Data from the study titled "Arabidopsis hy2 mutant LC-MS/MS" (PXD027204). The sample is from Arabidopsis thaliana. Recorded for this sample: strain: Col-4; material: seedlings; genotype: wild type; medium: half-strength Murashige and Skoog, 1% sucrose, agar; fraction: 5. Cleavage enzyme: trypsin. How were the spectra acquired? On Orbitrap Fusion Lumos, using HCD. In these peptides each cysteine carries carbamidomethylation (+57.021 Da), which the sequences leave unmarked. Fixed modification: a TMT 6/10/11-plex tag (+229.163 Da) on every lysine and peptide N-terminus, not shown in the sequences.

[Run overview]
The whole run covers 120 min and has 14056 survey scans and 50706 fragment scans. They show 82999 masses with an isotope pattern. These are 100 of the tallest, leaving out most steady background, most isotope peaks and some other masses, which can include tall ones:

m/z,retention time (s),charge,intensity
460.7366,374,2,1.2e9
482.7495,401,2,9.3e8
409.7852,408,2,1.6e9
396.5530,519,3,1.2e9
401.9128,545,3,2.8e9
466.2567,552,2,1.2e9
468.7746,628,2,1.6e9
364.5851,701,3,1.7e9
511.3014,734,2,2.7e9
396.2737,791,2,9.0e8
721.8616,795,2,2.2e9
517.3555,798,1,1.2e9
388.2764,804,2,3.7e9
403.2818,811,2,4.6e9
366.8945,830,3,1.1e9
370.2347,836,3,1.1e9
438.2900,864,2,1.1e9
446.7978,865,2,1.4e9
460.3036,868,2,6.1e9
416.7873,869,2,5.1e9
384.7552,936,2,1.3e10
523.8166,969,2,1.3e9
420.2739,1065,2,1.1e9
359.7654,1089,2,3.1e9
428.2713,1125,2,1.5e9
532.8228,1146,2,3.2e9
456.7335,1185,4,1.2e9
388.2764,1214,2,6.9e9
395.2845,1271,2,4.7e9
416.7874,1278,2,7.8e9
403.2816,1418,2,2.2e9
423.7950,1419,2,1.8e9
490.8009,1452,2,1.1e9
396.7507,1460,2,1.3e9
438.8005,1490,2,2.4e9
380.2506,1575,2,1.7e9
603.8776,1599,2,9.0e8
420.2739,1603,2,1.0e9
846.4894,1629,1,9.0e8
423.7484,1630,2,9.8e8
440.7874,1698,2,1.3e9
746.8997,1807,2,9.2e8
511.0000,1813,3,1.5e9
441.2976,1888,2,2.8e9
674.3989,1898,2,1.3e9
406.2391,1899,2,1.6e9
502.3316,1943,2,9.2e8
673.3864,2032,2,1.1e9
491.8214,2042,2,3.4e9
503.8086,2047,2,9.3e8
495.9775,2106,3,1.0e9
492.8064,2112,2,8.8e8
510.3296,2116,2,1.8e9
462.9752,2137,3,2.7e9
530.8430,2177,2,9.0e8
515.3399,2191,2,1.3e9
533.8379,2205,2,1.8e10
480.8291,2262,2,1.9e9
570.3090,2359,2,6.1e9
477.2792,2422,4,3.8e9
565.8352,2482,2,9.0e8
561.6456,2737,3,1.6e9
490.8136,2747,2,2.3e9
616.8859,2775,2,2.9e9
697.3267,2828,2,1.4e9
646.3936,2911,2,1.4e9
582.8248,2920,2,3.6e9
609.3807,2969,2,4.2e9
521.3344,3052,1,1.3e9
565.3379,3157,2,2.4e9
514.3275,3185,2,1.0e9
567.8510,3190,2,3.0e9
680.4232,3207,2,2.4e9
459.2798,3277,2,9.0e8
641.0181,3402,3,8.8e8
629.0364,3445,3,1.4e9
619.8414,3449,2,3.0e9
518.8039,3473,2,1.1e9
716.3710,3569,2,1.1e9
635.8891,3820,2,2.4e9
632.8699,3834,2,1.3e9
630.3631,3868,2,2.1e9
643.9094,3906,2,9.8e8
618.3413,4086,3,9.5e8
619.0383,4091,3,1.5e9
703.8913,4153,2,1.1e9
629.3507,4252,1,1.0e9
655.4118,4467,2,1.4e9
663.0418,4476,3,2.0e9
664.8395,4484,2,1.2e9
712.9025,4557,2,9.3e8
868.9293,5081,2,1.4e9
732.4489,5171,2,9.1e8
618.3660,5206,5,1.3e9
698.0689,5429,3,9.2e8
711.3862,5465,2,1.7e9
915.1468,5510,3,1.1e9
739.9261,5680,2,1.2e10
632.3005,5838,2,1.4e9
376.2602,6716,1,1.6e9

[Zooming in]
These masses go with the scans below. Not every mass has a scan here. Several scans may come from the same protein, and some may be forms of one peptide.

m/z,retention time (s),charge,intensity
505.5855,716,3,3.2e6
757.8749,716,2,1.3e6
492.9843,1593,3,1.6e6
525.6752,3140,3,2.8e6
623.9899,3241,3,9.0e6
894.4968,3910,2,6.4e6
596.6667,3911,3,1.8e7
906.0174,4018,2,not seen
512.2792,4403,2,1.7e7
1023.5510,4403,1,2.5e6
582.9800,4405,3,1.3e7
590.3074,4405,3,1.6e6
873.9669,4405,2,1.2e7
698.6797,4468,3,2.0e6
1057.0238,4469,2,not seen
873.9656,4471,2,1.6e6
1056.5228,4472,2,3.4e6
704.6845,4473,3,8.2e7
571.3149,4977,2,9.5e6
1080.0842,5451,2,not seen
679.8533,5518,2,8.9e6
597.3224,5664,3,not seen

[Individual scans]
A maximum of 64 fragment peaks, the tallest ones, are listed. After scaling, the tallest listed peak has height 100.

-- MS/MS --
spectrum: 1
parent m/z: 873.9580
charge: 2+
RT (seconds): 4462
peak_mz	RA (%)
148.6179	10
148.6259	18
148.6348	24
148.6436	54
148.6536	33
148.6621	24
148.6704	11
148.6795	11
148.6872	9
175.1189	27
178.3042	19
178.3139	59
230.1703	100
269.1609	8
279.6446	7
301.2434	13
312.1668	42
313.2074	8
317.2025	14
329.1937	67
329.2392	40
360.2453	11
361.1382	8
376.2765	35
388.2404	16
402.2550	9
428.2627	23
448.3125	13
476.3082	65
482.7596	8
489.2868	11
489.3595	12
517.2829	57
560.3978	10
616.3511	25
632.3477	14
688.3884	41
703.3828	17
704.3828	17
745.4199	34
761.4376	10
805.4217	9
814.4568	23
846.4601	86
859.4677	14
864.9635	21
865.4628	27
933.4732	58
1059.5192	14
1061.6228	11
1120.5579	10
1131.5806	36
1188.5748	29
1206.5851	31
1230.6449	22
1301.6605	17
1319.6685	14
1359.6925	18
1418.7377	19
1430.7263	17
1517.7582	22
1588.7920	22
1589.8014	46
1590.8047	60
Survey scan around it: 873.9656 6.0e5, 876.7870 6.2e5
Top hit: SAEVSTEWSIVPGR
Confidence in the match: 0.90
Explained peaks: 175.1189 y1; 230.1703 whole tag; 312.1668 y3-NH3; 317.2025 b1; 329.1937 y3; 360.2453 a2; 388.2404 b2; 428.2627 y4; 489.2868 a3; 517.2829 b3; 616.3511 b4; 703.3828 b5; 814.4568 y7; 864.9635 precursor-H2O++; 865.4628 precursor-H2O++ iso1; 933.4732 b7; 1131.5806 y10; 1188.5748 b9-H2O; 1206.5851 b9; 1230.6449 y11; 1301.6605 b10-H2O; 1319.6685 b10; 1359.6925 y12; 1418.7377 b11; 1430.7263 y13

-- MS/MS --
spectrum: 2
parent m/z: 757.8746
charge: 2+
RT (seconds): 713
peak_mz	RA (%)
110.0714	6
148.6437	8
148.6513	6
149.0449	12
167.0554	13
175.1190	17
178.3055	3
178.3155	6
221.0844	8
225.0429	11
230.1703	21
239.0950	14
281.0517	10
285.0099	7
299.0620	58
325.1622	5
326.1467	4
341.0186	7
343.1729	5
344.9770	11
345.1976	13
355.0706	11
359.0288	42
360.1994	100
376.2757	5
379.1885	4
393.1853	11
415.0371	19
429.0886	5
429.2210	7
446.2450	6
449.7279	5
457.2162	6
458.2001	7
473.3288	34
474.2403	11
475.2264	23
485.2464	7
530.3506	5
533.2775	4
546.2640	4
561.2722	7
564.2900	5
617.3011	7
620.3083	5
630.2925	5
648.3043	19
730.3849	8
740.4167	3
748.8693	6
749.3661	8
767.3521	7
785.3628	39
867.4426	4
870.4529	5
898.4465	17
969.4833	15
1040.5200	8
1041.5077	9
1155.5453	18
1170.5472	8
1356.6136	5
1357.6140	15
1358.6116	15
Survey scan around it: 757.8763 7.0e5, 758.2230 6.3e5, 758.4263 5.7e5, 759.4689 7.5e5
Top hit: DESSHIAAN(+0.98)GQR
Confidence in the match: 0.99
Explained peaks: 110.0714 imm(H); 175.1190 y1; 230.1703 whole tag; 343.1729 y3-NH3; 345.1976 b1; 360.1994 y3; 446.2450 a2; 449.7279 b6++; 457.2162 y4-H2O; 458.2001 y4-NH3; 474.2403 b2; 475.2264 y4; 485.2464 b7++; 533.2775 a3; 546.2640 y5; 561.2722 b3; 617.3011 y6; 620.3083 a4; 630.2925 b4-H2O; 648.3043 b4; 730.3849 y7; 748.8693 precursor-H2O++; 749.3661 precursor-NH3++; 767.3521 b5-H2O; 785.3628 b5; 867.4426 y8; 870.4529 a6; 898.4465 b6; 969.4833 b7; 1040.5200 b8; 1041.5077 y10; 1155.5453 b9; 1170.5472 y11

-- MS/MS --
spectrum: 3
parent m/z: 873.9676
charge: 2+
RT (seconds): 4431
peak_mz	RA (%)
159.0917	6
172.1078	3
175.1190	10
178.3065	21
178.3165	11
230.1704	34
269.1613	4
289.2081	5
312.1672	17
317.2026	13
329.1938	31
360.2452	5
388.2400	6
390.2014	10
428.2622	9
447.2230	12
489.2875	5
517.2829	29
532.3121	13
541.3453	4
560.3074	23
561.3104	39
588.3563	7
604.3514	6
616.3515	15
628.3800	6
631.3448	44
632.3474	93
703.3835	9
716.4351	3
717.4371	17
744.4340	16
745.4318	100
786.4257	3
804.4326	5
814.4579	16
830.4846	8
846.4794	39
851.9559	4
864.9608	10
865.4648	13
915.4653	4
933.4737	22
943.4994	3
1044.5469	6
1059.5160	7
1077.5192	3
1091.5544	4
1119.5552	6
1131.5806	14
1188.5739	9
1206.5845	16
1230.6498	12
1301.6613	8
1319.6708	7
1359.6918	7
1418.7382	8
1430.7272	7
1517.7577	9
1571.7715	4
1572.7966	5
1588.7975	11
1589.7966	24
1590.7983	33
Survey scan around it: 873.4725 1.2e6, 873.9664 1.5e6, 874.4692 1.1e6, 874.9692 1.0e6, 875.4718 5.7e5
The same precursor as scan 1. Shared peaks include scan 1's y1, y3, y4, y7, y10, y11, y12 and y13.
Top hit: SAEVSTEWSIVPGR
Confidence in the match: 0.99
Explained peaks: 159.0917 imm(W); 175.1190 y1; 230.1704 whole tag; 289.2081 a1; 312.1672 y3-NH3; 317.2026 b1; 329.1938 y3; 360.2452 a2; 388.2400 b2; 428.2622 y4; 489.2875 a3; 517.2829 b3; 541.3453 y5; 588.3563 a4; 616.3515 b4; 628.3800 y6; 703.3835 b5; 786.4257 b6-H2O; 804.4326 b6; 814.4579 y7; 864.9608 precursor-H2O++; 865.4648 precursor-H2O++ iso1; 915.4653 b7-H2O; 933.4737 b7; 943.4994 y8; 1044.5469 y9; 1091.5544 a8; 1119.5552 b8; 1131.5806 y10; 1188.5739 b9-H2O; 1206.5845 b9; 1230.6498 y11; 1301.6613 b10-H2O; 1319.6708 b10; 1359.6918 y12; 1418.7382 b11; 1430.7272 y13

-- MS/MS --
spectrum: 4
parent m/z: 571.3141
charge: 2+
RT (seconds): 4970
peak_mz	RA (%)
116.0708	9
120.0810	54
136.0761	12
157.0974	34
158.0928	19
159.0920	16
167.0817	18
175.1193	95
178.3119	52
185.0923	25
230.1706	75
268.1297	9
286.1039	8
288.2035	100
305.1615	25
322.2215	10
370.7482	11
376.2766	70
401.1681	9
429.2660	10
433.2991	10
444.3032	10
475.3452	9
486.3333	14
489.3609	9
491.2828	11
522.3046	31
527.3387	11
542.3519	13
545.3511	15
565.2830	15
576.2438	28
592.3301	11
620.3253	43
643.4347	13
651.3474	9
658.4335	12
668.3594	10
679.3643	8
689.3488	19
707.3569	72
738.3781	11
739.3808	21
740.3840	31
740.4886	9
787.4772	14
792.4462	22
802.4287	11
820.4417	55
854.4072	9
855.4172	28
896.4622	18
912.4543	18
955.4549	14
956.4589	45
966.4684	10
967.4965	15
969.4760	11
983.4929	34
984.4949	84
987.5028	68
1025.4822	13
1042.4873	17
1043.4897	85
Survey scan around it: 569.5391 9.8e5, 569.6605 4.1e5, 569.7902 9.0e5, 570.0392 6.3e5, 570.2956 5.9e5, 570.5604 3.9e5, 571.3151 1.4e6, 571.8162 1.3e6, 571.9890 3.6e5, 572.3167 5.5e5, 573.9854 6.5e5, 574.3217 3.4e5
Top hit: NFESLFR
Confidence in the match: 0.55
Other possibilities: GGFESLFR - 0.25; anything else - 0.20
Explained peaks for the leading candidate: 120.0810 imm(F); 158.0928 y1-NH3; 175.1193 y1; 230.1706 whole tag; 305.1615 y2-NH3; 491.2828 b2; 522.3046 y4; 592.3301 a3; 620.3253 b3; 651.3474 y5; 679.3643 a4; 689.3488 b4-H2O; 707.3569 b4; 792.4462 a5; 802.4287 b5-H2O; 820.4417 b5

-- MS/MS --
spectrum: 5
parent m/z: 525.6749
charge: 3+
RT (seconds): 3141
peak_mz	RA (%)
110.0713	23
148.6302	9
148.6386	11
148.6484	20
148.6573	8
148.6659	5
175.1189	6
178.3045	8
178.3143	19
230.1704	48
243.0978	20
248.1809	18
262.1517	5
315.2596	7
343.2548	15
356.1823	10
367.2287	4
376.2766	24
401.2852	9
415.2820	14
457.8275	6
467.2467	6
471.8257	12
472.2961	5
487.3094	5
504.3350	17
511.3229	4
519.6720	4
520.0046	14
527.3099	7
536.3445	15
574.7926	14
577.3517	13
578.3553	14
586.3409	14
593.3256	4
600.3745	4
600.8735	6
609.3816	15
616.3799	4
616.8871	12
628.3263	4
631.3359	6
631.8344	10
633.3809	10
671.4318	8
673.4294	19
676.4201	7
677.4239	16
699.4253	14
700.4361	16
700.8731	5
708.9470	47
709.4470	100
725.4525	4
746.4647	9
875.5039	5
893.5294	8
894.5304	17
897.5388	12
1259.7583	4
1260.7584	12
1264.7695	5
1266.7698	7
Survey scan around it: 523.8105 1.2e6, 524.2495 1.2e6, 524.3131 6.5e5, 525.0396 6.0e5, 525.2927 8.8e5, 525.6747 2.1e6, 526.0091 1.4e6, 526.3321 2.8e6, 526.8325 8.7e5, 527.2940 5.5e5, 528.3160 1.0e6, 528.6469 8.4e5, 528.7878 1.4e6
Top hit: LKELEQK
Confidence in the match: 0.99
Explained peaks: 230.1704 whole tag; 315.2596 a1; 343.2548 b1; 376.2766 y1; 415.2820 b3++; 471.8257 b4++; 487.3094 y2-NH3; 504.3350 y2; 519.6720 precursor-H2O+++; 520.0046 precursor-NH3+++; 536.3445 b5++; 600.3745 b6++; 600.8735 b6++ iso1; 616.8871 y6++; 633.3809 y3; 746.4647 y4; 875.5039 y5

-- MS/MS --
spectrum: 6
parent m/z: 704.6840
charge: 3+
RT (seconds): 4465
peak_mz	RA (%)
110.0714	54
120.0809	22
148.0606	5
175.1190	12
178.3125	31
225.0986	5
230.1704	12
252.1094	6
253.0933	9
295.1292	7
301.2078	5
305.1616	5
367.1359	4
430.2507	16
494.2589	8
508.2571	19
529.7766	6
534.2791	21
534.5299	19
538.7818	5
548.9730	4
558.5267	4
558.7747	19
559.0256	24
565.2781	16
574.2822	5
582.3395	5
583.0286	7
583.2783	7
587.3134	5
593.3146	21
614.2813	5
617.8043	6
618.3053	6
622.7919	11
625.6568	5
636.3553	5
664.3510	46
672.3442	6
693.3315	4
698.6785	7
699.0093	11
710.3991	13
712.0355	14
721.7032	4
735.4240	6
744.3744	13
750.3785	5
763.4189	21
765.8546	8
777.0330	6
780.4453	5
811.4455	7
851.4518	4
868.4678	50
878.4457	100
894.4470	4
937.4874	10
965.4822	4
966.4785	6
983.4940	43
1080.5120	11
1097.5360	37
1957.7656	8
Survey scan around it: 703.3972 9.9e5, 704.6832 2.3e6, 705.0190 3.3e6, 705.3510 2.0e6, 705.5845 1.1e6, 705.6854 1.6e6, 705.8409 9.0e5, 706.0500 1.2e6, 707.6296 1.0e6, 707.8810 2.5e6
Top hit: AEYAVDHNN(+0.98)GTGALFFR
Confidence in the match: 0.99
Explained peaks: 110.0714 imm(H); 120.0809 imm(F); 175.1190 y1; 225.0986 internal DH-CO; 230.1704 whole tag; 252.1094 internal HN; 253.0933 internal DH; 301.2078 b1; 305.1616 y2-NH3; 367.1359 internal DHN; 430.2507 b2; 508.2571 b7++; 565.2781 b8++; 582.3395 y4; 593.3146 b3; 614.2813 b9-NH3++; 617.8043 y11++; 618.3053 y11++ iso1; 622.7919 b9++; 636.3553 y5-NH3; 664.3510 b4; 698.6785 precursor-H2O+++; 699.0093 precursor-NH3+++; 710.3991 y6; 735.4240 a5; 763.4189 b5; 765.8546 b13++; 811.4455 y7; 868.4678 y8; 878.4457 b6; 965.4822 y9-H2O; 983.4940 y9; 1080.5120 y10-NH3; 1097.5360 y10

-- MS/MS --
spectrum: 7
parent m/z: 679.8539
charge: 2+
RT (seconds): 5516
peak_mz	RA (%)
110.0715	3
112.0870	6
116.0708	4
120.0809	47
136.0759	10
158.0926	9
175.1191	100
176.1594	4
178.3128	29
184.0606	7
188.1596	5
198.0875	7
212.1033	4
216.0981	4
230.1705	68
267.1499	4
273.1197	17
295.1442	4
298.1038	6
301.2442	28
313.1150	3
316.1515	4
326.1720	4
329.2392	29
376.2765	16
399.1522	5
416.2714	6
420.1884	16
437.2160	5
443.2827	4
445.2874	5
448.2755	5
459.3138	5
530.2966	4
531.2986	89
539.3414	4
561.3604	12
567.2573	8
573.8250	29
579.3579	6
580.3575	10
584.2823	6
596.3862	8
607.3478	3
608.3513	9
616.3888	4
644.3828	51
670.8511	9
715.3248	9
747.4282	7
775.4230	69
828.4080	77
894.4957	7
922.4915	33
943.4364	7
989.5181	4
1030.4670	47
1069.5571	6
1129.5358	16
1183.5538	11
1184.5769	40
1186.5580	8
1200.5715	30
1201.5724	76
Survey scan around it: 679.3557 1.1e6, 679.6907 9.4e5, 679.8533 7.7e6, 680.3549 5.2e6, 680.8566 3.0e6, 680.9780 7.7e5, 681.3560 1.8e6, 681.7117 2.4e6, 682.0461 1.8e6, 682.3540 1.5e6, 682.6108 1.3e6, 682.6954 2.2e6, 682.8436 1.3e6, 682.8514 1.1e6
Top hit: VSDIMFFDR
Confidence in the match: 0.99
Explained peaks: 112.0870 imm(R-NH3); 120.0809 imm(F); 158.0926 y1-NH3; 175.1191 y1; 230.1705 whole tag; 267.1499 internal FF-CO; 273.1197 y2-NH3; 295.1442 internal FF; 301.2442 a1; 316.1515 internal SDI; 329.2392 b1; 416.2714 b2; 420.1884 y3-NH3; 437.2160 y3; 531.2986 b3; 567.2573 y4-NH3; 584.2823 y4; 616.3888 a4; 644.3828 b4; 670.8511 precursor-H2O++; 715.3248 y5; 747.4282 a5; 775.4230 b5; 828.4080 y6; 894.4957 a6; 922.4915 b6; 943.4364 y7; 1030.4670 y8; 1069.5571 b7; 1184.5769 b8

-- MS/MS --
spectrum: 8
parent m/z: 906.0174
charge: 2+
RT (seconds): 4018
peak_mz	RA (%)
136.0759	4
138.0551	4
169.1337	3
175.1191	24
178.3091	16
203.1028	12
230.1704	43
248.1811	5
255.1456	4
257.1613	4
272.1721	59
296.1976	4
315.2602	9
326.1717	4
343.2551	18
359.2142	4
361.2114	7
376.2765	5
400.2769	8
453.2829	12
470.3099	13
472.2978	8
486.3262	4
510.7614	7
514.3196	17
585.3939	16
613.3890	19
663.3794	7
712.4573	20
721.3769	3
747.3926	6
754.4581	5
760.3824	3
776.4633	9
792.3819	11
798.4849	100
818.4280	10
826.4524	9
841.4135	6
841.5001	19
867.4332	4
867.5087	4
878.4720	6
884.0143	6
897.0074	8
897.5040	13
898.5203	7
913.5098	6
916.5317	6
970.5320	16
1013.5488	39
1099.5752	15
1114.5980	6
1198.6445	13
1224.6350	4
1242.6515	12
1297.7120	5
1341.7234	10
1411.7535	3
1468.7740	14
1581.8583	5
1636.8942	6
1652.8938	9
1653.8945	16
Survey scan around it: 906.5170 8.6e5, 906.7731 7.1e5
Top hit: LGNVVEGN(+0.98)TQVPVVR
Confidence in the match: 0.99
Explained peaks: 175.1191 y1; 230.1704 whole tag; 257.1613 y2-NH3; 296.1976 internal VPV; 315.2602 a1; 343.2551 b1; 400.2769 b2; 453.2829 y4-NH3; 470.3099 y4; 486.3262 a3; 514.3196 b3; 585.3939 a4; 613.3890 b4; 712.4573 b5; 798.4849 y7; 841.5001 b6; 897.0074 precursor-H2O++; 897.5040 precursor-NH3++; 898.5203 b7; 913.5098 y8; 970.5320 y9; 1013.5488 b8; 1099.5752 y10; 1114.5980 b9; 1198.6445 y11; 1224.6350 b10-H2O; 1242.6515 b10; 1297.7120 y12; 1341.7234 b11; 1411.7535 y13; 1468.7740 y14

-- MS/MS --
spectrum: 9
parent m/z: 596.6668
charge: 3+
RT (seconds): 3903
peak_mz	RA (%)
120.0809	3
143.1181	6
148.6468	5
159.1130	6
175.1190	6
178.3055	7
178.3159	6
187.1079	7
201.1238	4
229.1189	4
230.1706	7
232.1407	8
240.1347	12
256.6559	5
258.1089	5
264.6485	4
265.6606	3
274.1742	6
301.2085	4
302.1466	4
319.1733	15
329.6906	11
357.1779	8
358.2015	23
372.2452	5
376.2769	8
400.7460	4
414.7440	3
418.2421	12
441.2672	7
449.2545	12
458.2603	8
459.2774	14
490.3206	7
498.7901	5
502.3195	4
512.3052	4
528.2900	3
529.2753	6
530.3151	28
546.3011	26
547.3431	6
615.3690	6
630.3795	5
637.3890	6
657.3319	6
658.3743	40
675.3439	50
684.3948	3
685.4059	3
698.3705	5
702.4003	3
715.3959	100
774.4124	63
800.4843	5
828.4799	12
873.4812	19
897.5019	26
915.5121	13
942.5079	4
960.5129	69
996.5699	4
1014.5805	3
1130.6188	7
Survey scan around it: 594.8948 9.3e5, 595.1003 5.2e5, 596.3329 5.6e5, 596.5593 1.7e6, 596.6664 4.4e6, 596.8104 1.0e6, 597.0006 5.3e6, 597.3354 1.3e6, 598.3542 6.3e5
Top hit: AASAQGISVVEQVSGR
Confidence in the match: 0.99
Explained peaks: 159.1130 internal SV-CO; 175.1190 y1; 187.1079 internal SV; 201.1238 internal IS; 229.1189 internal VE; 230.1706 whole tag; 232.1407 y2; 258.1089 internal EQ; 264.6485 y5-H2O++; 301.2085 b1; 302.1466 y3-NH3; 319.1733 y3; 357.1779 internal VEQ; 372.2452 b2; 418.2421 y4; 441.2672 b3-H2O; 459.2774 b3; 502.3195 a4; 512.3052 b4-H2O; 528.2900 y5-H2O; 529.2753 y5-NH3; 530.3151 b4; 546.3011 y5; 630.3795 a5; 657.3319 y6-H2O; 658.3743 b5; 675.3439 y6; 698.3705 b6-NH3; 715.3959 b6; 774.4124 y7; 800.4843 a7; 828.4799 b7; 873.4812 y8; 897.5019 b8-H2O; 915.5121 b8; 942.5079 y9-H2O; 960.5129 y9; 996.5699 b9-H2O; 1014.5805 b9; 1130.6188 y11

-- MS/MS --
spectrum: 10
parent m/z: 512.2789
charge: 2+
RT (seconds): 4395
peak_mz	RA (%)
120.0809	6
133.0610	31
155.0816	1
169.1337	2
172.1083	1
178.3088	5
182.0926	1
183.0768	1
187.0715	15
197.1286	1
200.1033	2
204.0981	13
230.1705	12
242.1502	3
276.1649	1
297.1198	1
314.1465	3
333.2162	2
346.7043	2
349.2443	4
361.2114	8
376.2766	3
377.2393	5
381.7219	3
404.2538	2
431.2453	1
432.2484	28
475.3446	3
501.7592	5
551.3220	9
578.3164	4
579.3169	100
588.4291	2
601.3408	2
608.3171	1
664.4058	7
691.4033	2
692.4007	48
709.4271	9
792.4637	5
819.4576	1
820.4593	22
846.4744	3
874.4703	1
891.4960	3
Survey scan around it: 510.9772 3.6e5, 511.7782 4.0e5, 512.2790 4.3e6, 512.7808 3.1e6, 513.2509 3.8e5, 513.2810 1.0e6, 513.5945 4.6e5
Top hit: MAFLQAN
Confidence in the match: 0.99
Explained peaks: 120.0809 imm(F); 133.0610 y1; 172.1083 internal QA-CO; 187.0715 y2-NH3; 200.1033 internal QA; 204.0981 y2; 230.1705 whole tag; 242.1502 internal LQ; 314.1465 y3-H2O; 333.2162 a1; 361.2114 b1; 404.2538 a2; 432.2484 b2; 551.3220 a3; 579.3169 b3; 664.4058 a4; 692.4007 b4; 792.4637 a5; 820.4593 b5; 874.4703 b6-NH3; 891.4960 b6

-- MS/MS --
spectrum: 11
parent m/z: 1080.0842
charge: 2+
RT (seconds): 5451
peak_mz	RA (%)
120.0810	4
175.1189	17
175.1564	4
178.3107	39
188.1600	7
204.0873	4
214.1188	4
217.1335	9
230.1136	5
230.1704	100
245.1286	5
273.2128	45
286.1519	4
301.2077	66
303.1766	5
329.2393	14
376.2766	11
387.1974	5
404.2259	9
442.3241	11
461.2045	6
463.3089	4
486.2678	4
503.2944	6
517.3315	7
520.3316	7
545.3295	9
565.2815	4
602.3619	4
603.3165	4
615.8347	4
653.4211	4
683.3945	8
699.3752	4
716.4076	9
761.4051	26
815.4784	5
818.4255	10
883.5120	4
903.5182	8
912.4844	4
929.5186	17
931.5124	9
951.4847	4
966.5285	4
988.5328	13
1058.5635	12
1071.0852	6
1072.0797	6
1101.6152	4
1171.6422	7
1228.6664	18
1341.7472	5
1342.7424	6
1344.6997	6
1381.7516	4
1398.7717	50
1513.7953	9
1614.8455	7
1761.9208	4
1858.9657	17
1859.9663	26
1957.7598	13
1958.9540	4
Top hit: APFTN(+0.98)GLGLENVNVVTQR
Confidence in the match: 0.99
Explained peaks: 120.0810 imm(F); 175.1189 y1; 214.1188 internal NV; 217.1335 internal PF-CO; 230.1136 internal TQ; 230.1704 whole tag; 245.1286 internal PF; 273.2128 a1; 286.1519 y2-NH3; 301.2077 b1; 303.1766 y2; 387.1974 y3-NH3; 404.2259 y3; 461.2045 internal PFTN(+0.98); 486.2678 y4-NH3; 503.2944 y4; 517.3315 a3; 545.3295 b3; 602.3619 y5; 699.3752 y6-NH3; 716.4076 y6; 761.4051 b5; 815.4784 y7; 818.4255 b6; 903.5182 a7; 912.4844 y8-NH3; 929.5186 y8; 931.5124 b7; 988.5328 b8; 1058.5635 y9; 1071.0852 precursor-H2O++; 1101.6152 b9; 1171.6422 y10; 1228.6664 y11; 1341.7472 y12; 1342.7424 y12 iso1; 1344.6997 b11; 1381.7516 y13-NH3; 1398.7717 y13; 1513.7953 y14; 1614.8455 y15; 1761.9208 y16; 1858.9657 y17; 1859.9663 y17 iso1

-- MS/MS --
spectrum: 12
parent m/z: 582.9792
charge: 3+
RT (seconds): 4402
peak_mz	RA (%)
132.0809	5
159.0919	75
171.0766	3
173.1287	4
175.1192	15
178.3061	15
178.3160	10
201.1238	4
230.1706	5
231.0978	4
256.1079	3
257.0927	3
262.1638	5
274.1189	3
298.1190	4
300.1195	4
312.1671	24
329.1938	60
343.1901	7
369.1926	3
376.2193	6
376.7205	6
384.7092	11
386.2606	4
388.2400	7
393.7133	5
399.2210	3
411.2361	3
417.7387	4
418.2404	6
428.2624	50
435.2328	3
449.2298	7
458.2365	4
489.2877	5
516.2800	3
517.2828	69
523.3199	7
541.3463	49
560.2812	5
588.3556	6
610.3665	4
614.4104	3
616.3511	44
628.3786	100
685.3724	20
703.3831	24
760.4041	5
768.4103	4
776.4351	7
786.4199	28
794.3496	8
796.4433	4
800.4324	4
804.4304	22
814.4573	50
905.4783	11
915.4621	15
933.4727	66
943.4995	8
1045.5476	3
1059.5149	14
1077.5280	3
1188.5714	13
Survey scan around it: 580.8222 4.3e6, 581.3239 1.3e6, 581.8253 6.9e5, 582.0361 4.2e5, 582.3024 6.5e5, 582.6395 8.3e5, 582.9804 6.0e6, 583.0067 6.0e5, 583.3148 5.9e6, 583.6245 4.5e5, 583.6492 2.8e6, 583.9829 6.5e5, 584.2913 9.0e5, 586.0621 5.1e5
The same neutral mass as scan 3, in a different charge state and at about the same time. Recurring here: that scan's b7, y1, y3, y4, y5, y6, y7 and y8.
Top hit: SAEVSTEWSIVPGR
Confidence in the match: 0.99
Explained peaks: 159.0919 imm(W); 173.1287 internal SI-CO; 175.1192 y1; 201.1238 internal SI; 230.1706 whole tag; 231.0978 internal TE; 256.1079 internal WS-H2O; 274.1189 internal WS; 312.1671 y3-NH3; 329.1938 y3; 388.2400 b2; 399.2210 y7-NH3++; 411.2361 y4-NH3; 428.2624 y4; 489.2877 a3; 517.2828 b3; 541.3463 y5; 588.3556 a4; 610.3665 y6-H2O; 616.3511 b4; 628.3786 y6; 685.3724 b5-H2O; 703.3831 b5; 776.4351 a6; 786.4199 b6-H2O; 796.4433 y7-H2O; 804.4304 b6; 814.4573 y7; 905.4783 a7; 915.4621 b7-H2O; 933.4727 b7; 943.4995 y8; 1188.5714 b9-H2O

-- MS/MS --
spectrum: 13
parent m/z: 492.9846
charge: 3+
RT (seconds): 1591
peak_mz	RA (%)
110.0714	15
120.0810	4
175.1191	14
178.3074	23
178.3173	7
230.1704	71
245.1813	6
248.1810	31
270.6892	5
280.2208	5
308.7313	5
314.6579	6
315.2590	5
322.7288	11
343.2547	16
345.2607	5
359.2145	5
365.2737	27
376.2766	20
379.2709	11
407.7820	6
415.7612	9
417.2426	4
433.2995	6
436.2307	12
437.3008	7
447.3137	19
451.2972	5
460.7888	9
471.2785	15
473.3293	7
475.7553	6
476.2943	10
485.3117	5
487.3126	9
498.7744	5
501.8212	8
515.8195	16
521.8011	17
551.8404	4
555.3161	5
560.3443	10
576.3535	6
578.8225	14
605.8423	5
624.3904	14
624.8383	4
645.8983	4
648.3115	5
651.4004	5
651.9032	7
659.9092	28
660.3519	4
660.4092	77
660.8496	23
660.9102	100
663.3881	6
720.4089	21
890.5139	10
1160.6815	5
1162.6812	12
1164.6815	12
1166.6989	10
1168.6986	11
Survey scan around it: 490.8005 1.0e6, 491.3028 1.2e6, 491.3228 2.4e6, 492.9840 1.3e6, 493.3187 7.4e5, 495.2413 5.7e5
Top hit: KGIGSEAK
Confidence in the match: 0.99
Explained peaks: 230.1704 whole tag; 322.7288 b2++; 376.2766 y1; 379.2709 b3++; 407.7820 b4++; 447.3137 y2; 451.2972 b5++; 487.3126 precursor-NH3+++; 515.8195 b6++; 576.3535 y3; 663.3881 y4; 720.4089 y5; 890.5139 y7

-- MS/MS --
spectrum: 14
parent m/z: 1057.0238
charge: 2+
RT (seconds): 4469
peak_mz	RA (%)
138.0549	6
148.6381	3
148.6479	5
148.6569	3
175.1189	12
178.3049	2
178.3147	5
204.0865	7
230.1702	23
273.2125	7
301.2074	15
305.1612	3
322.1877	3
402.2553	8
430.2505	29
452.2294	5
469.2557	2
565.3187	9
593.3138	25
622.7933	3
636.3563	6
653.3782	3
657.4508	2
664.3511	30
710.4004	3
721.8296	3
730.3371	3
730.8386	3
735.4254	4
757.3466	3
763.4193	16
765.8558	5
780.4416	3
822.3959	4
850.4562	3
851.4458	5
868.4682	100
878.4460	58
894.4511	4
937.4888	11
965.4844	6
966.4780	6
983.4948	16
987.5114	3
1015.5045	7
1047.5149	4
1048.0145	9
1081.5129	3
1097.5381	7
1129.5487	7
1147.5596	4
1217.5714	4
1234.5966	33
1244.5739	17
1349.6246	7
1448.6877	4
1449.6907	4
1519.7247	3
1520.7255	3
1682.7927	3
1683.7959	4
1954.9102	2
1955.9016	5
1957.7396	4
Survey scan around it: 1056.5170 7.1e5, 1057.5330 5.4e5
Top hit: AEYAVDHNN(+0.98)GTGALFFR with an M+1 precursor
Confidence in the match: 0.90
Explained peaks: 175.1189 y1; 230.1702 whole tag; 273.2125 a1; 301.2074 b1; 305.1612 y2-NH3; 322.1877 y2; 402.2553 a2; 430.2505 b2; 452.2294 y3-NH3; 469.2557 y3; 565.3187 a3; 593.3138 b3; 622.7933 b9++; 636.3563 y5-NH3; 653.3782 y5; 664.3511 b4; 710.4004 y6; 721.8296 b12-NH3++; 730.3371 b12++; 730.8386 b12++ iso1; 735.4254 a5; 757.3466 b13-NH3++; 763.4193 b5; 765.8558 b13++; 822.3959 b14++; 850.4562 y8-H2O; 851.4458 y8-NH3; 868.4682 y8; 878.4460 b6; 965.4844 y9-H2O; 983.4948 y9; 987.5114 a7; 1015.5045 b7; 1047.5149 precursor-H2O++; 1048.0145 precursor-NH3++; 1097.5381 y10; 1129.5487 b8; 1217.5714 y11-NH3; 1234.5966 y11; 1244.5739 b9; 1349.6246 y12; 1448.6877 y13; 1449.6907 y13 iso1; 1519.7247 y14; 1520.7255 y14 iso1; 1682.7927 y15; 1683.7959 y15 iso1

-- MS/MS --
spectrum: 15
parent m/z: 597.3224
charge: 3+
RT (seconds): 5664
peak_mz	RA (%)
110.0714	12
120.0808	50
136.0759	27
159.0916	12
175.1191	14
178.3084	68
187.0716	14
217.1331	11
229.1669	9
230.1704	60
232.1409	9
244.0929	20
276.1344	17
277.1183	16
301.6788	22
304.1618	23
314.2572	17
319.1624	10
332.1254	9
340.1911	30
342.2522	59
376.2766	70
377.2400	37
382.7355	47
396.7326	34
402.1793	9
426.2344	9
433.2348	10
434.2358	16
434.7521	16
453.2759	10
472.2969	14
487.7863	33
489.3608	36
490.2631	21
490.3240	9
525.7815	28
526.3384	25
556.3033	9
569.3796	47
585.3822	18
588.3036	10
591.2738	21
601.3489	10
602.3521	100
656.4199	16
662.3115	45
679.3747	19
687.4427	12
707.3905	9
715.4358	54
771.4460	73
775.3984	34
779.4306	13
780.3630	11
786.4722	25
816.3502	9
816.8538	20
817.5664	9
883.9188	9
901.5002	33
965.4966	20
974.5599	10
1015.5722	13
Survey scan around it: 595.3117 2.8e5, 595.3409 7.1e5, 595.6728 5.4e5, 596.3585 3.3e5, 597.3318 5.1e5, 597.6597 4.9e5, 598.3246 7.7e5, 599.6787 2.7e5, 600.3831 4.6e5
Top hit: ELLADPFLAATDER
Confidence in the match: 0.99
Explained peaks: 120.0808 imm(F); 175.1191 y1; 230.1704 whole tag; 304.1618 y2; 472.2969 b2; 585.3822 b3; 591.2738 y5; 656.4199 b4; 662.3115 y6; 771.4460 b5; 775.3984 y7; 1015.5722 b7

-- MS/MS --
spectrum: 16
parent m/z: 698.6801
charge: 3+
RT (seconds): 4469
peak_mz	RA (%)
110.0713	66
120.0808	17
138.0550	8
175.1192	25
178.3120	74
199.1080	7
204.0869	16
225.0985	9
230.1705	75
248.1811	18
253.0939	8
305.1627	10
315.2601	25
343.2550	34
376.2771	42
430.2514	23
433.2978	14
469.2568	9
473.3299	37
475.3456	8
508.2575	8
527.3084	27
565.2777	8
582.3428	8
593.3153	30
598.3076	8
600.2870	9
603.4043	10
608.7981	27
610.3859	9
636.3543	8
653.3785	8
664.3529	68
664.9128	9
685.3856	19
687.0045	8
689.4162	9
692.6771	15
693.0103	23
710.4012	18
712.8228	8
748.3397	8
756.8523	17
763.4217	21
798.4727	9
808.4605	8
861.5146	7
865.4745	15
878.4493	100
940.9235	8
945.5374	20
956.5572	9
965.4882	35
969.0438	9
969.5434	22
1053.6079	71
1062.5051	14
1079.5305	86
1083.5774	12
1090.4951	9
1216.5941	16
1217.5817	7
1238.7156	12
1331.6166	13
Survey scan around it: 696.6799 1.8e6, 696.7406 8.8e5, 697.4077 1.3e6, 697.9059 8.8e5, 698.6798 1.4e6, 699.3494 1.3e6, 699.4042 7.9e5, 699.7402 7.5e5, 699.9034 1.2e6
Relative to scan 6, the neutral mass is about 18.01 Da lighter. The peaks in common include scan 6's b4, b5, b6, b7++, b8++, y1, y4 and y6. Shifted by that mass, divided by the ion's charge: scan 6's b13++ to 756.8523, y9 to 965.4882, y10 to 1079.5305, y11++ to 608.7981.
Top hit: AEYAVDHNN(-17.03)GTGALFFR
Confidence in the match: 0.70
Other possibilities: anything else - 0.30
Explained peaks: 110.0713 imm(H); 120.0808 imm(F); 175.1192 y1; 225.0985 internal DH-CO; 230.1705 whole tag; 253.0939 internal DH; 305.1627 y2-NH3; 430.2514 b2; 469.2568 y3; 508.2575 b7++; 565.2777 b8++; 582.3428 y4; 593.3153 b3; 600.2870 y11-NH3++; 608.7981 y11++; 636.3543 y5-NH3; 653.3785 y5; 664.3529 b4; 692.6771 precursor-H2O+++; 693.0103 precursor-NH3+++; 710.4012 y6; 712.8228 b12-NH3++; 748.3397 b13-NH3++; 756.8523 b13++; 763.4217 b5; 878.4493 b6; 965.4882 y9; 1062.5051 y10-NH3; 1079.5305 y10; 1216.5941 y11; 1331.6166 y12

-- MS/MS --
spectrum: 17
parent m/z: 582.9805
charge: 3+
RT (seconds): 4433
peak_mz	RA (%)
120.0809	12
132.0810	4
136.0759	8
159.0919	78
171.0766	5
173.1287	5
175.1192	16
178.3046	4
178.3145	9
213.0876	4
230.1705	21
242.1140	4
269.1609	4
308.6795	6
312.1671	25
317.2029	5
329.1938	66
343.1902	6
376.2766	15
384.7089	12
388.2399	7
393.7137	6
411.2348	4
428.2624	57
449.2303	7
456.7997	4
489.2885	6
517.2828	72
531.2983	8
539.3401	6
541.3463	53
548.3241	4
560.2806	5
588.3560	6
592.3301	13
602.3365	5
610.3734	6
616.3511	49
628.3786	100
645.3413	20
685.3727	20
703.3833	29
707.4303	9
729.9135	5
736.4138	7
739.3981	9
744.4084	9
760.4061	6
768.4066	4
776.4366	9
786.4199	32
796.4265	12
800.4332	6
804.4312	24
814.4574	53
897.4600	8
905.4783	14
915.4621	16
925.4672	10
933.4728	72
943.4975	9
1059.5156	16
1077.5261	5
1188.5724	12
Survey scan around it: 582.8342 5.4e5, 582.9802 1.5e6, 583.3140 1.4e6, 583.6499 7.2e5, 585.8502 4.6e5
The same neutral mass as scan 3, at another charge and at about the same time. The peaks in common include scan 3's b7, y1, y3, y4, y5, y6, y7 and y8.
Top hit: SAEVSTEWSIVPGR
Confidence in the match: 0.99
Explained peaks: 159.0919 imm(W); 175.1192 y1; 230.1705 whole tag; 312.1671 y3-NH3; 317.2029 b1; 329.1938 y3; 388.2399 b2; 411.2348 y4-NH3; 428.2624 y4; 489.2885 a3; 517.2828 b3; 541.3463 y5; 588.3560 a4; 610.3734 y6-H2O; 616.3511 b4; 628.3786 y6; 685.3727 b5-H2O; 703.3833 b5; 776.4366 a6; 786.4199 b6-H2O; 804.4312 b6; 814.4574 y7; 905.4783 a7; 915.4621 b7-H2O; 933.4728 b7; 943.4975 y8; 1188.5724 b9-H2O

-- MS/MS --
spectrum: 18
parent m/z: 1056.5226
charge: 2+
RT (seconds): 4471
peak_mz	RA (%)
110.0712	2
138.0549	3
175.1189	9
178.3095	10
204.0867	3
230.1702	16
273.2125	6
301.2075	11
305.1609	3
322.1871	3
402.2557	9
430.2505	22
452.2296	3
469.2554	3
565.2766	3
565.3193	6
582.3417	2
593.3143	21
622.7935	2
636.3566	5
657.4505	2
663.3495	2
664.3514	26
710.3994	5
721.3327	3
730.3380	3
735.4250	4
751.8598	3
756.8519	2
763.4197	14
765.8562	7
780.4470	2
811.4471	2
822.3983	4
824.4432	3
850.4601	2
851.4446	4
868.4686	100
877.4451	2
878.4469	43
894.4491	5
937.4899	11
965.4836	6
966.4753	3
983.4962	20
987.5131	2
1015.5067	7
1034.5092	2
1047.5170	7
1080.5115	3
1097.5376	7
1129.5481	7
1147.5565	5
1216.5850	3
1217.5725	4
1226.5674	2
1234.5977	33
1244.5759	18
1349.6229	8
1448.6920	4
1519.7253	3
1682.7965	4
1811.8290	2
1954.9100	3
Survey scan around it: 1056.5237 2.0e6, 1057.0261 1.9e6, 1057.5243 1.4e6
Same neutral mass as scan 6, at another charge and at about the same time. The peaks in common include that scan's b13++, y1, y4, y6, y7, y8, y9 and y10.
Top hit: AEYAVDHNN(+0.98)GTGALFFR
Confidence in the match: 0.99
Explained peaks: 110.0712 imm(H); 175.1189 y1; 230.1702 whole tag; 273.2125 a1; 301.2075 b1; 305.1609 y2-NH3; 322.1871 y2; 402.2557 a2; 430.2505 b2; 452.2296 y3-NH3; 469.2554 y3; 565.2766 b8++; 565.3193 a3; 582.3417 y4; 593.3143 b3; 622.7935 b9++; 636.3566 y5-NH3; 664.3514 b4; 710.3994 y6; 721.3327 b12-H2O++; 730.3380 b12++; 735.4250 a5; 751.8598 y14-NH3++; 756.8519 b13-H2O++; 763.4197 b5; 765.8562 b13++; 811.4471 y7; 822.3983 b14++; 850.4601 y8-H2O; 851.4446 y8-NH3; 868.4686 y8; 878.4469 b6; 965.4836 y9-H2O; 966.4753 y9-NH3; 983.4962 y9; 987.5131 a7; 1015.5067 b7; 1047.5170 precursor-H2O++; 1080.5115 y10-NH3; 1097.5376 y10; 1129.5481 b8; 1216.5850 y11-H2O; 1217.5725 y11-NH3; 1226.5674 b9-H2O; 1234.5977 y11; 1244.5759 b9; 1349.6229 y12; 1448.6920 y13; 1519.7253 y14; 1682.7965 y15; 1811.8290 y16

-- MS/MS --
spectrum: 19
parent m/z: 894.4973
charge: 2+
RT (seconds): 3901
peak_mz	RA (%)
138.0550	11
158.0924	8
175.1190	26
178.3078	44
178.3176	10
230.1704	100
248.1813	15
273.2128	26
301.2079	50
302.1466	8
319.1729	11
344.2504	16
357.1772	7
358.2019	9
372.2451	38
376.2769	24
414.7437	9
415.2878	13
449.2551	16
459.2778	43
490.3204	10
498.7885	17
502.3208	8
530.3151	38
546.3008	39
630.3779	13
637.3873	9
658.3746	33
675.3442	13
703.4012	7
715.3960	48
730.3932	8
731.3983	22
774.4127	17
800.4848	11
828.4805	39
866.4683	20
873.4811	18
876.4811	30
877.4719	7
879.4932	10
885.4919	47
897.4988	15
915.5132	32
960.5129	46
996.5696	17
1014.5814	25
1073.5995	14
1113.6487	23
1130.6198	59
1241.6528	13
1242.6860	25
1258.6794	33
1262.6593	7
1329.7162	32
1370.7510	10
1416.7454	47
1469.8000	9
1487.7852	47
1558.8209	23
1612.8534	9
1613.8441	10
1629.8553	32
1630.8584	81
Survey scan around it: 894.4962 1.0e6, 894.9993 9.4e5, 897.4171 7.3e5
The same neutral mass as scan 9, in a different charge state and at about the same time. Shared peaks include scan 9's y1, y3, y5, y6, y7, y8, y9 and y11.
Top hit: AASAQGISVVEQVSGR
Confidence in the match: 0.99
Explained peaks: 158.0924 y1-NH3; 175.1190 y1; 230.1704 whole tag; 273.2128 a1; 301.2079 b1; 302.1466 y3-NH3; 319.1729 y3; 344.2504 a2; 357.1772 internal VEQ; 372.2451 b2; 459.2778 b3; 502.3208 a4; 530.3151 b4; 546.3008 y5; 630.3779 a5; 658.3746 b5; 675.3442 y6; 715.3960 b6; 774.4127 y7; 800.4848 a7; 828.4805 b7; 873.4811 y8; 885.4919 precursor-H2O++; 897.4988 b8-H2O; 915.5132 b8; 960.5129 y9; 996.5696 b9-H2O; 1014.5814 b9; 1073.5995 y10; 1113.6487 b10; 1130.6198 y11; 1241.6528 y12-NH3; 1242.6860 b11; 1258.6794 y12; 1329.7162 y13; 1370.7510 b12; 1416.7454 y14; 1487.7852 y15

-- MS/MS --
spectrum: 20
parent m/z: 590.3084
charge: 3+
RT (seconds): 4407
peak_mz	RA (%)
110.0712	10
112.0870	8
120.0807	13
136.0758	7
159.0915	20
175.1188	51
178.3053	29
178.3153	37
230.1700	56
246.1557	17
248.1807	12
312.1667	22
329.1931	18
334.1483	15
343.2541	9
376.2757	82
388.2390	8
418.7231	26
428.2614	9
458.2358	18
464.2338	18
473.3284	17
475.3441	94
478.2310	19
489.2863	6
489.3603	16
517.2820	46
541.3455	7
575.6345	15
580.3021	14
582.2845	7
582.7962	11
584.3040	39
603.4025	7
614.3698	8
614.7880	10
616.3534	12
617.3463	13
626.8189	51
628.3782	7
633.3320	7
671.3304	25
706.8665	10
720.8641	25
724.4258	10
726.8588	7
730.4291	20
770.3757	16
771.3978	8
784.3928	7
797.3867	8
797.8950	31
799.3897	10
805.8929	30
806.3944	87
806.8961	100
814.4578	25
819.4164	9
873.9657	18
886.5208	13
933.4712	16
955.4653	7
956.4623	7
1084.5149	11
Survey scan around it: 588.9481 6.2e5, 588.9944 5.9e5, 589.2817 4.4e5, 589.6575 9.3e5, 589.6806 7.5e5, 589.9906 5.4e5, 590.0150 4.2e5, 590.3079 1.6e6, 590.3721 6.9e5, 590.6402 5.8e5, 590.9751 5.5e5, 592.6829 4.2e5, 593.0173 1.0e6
Relative to scan 3, this peptide measures about 21.98 Da heavier. Recurring here: scan 3's b3, b4, y1, y3, y4, y5, y6 and y7.
Top hit: SAEVSTEWSIVPGR + a sodium ion in place of a proton (+21.982 Da) (site open)
Confidence in the match: 0.90
Explained peaks: 112.0870 imm(R-NH3); 159.0915 imm(W); 175.1188 y1; 230.1700 whole tag; 312.1667 y3-NH3; 329.1931 y3; 388.2390 b2; 428.2614 y4; 489.2863 a3; 517.2820 b3; 541.3455 y5; 584.3040 precursor-H2O+++; 616.3534 b4; 626.8189 y11++; 628.3782 y6; 726.8588 y13++; 814.4578 y7

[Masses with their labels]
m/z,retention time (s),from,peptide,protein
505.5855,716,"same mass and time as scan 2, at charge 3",DESSHIAAN(+0.98)GQR,TOC75-3
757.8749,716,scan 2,DESSHIAAN(+0.98)GQR,TOC75-3
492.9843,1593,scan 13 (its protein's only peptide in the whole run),KGIGSEAK,CYP57 (rests on one peptide)
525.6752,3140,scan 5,LKELEQK,TOC75-3
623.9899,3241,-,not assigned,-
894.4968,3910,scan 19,AASAQGISVVEQVSGR,LPD1
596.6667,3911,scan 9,AASAQGISVVEQVSGR,LPD1
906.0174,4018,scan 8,LGNVVEGN(+0.98)TQVPVVR,TOC75-3
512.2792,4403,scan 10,MAFLQAN,TOC75-3
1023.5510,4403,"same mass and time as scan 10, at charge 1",MAFLQAN,TOC75-3
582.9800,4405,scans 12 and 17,SAEVSTEWSIVPGR,TOC75-3
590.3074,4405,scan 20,SAEVSTEWSIVPGR with a sodium ion in place of a proton (+21.982 Da); the site is not settled,TOC75-3
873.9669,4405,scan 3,SAEVSTEWSIVPGR,TOC75-3
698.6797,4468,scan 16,AEYAVDHNN(-17.03)GTGALFFR (uncertain),"TOC75-3, if the peptide is right"
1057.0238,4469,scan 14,AEYAVDHNN(+0.98)GTGALFFR with an M+1 precursor,TOC75-3
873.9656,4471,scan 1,SAEVSTEWSIVPGR,TOC75-3
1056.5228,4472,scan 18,AEYAVDHNN(+0.98)GTGALFFR,TOC75-3
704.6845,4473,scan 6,AEYAVDHNN(+0.98)GTGALFFR,TOC75-3
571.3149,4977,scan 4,NFESLFR (uncertain),-
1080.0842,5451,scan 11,APFTN(+0.98)GLGLENVNVVTQR,LPD1
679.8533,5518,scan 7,VSDIMFFDR,TOC75-3
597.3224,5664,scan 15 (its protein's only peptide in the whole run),ELLADPFLAATDER,WNK5 (rests on one peptide)

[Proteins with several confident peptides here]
- Scans 1, 2, 3, 5, 6, 7, 8, 10, 12, 14, 17, 18 and 20: 7 peptides of Protein TOC75-3, chloroplastic (TOC75-3, Q9STE8). These scans cover residues 172-180, 377-391, 445-465, 592-603, 627-633 and 797-813 of its 818 residues. Scan 16 may belong here too.
- Scans 9, 11 and 19: 2 peptides of Dihydrolipoyl dehydrogenase 1, chloroplastic (LPD1, A8MS68). These scans cover residues 359-376 and 413-428 of its 623 residues.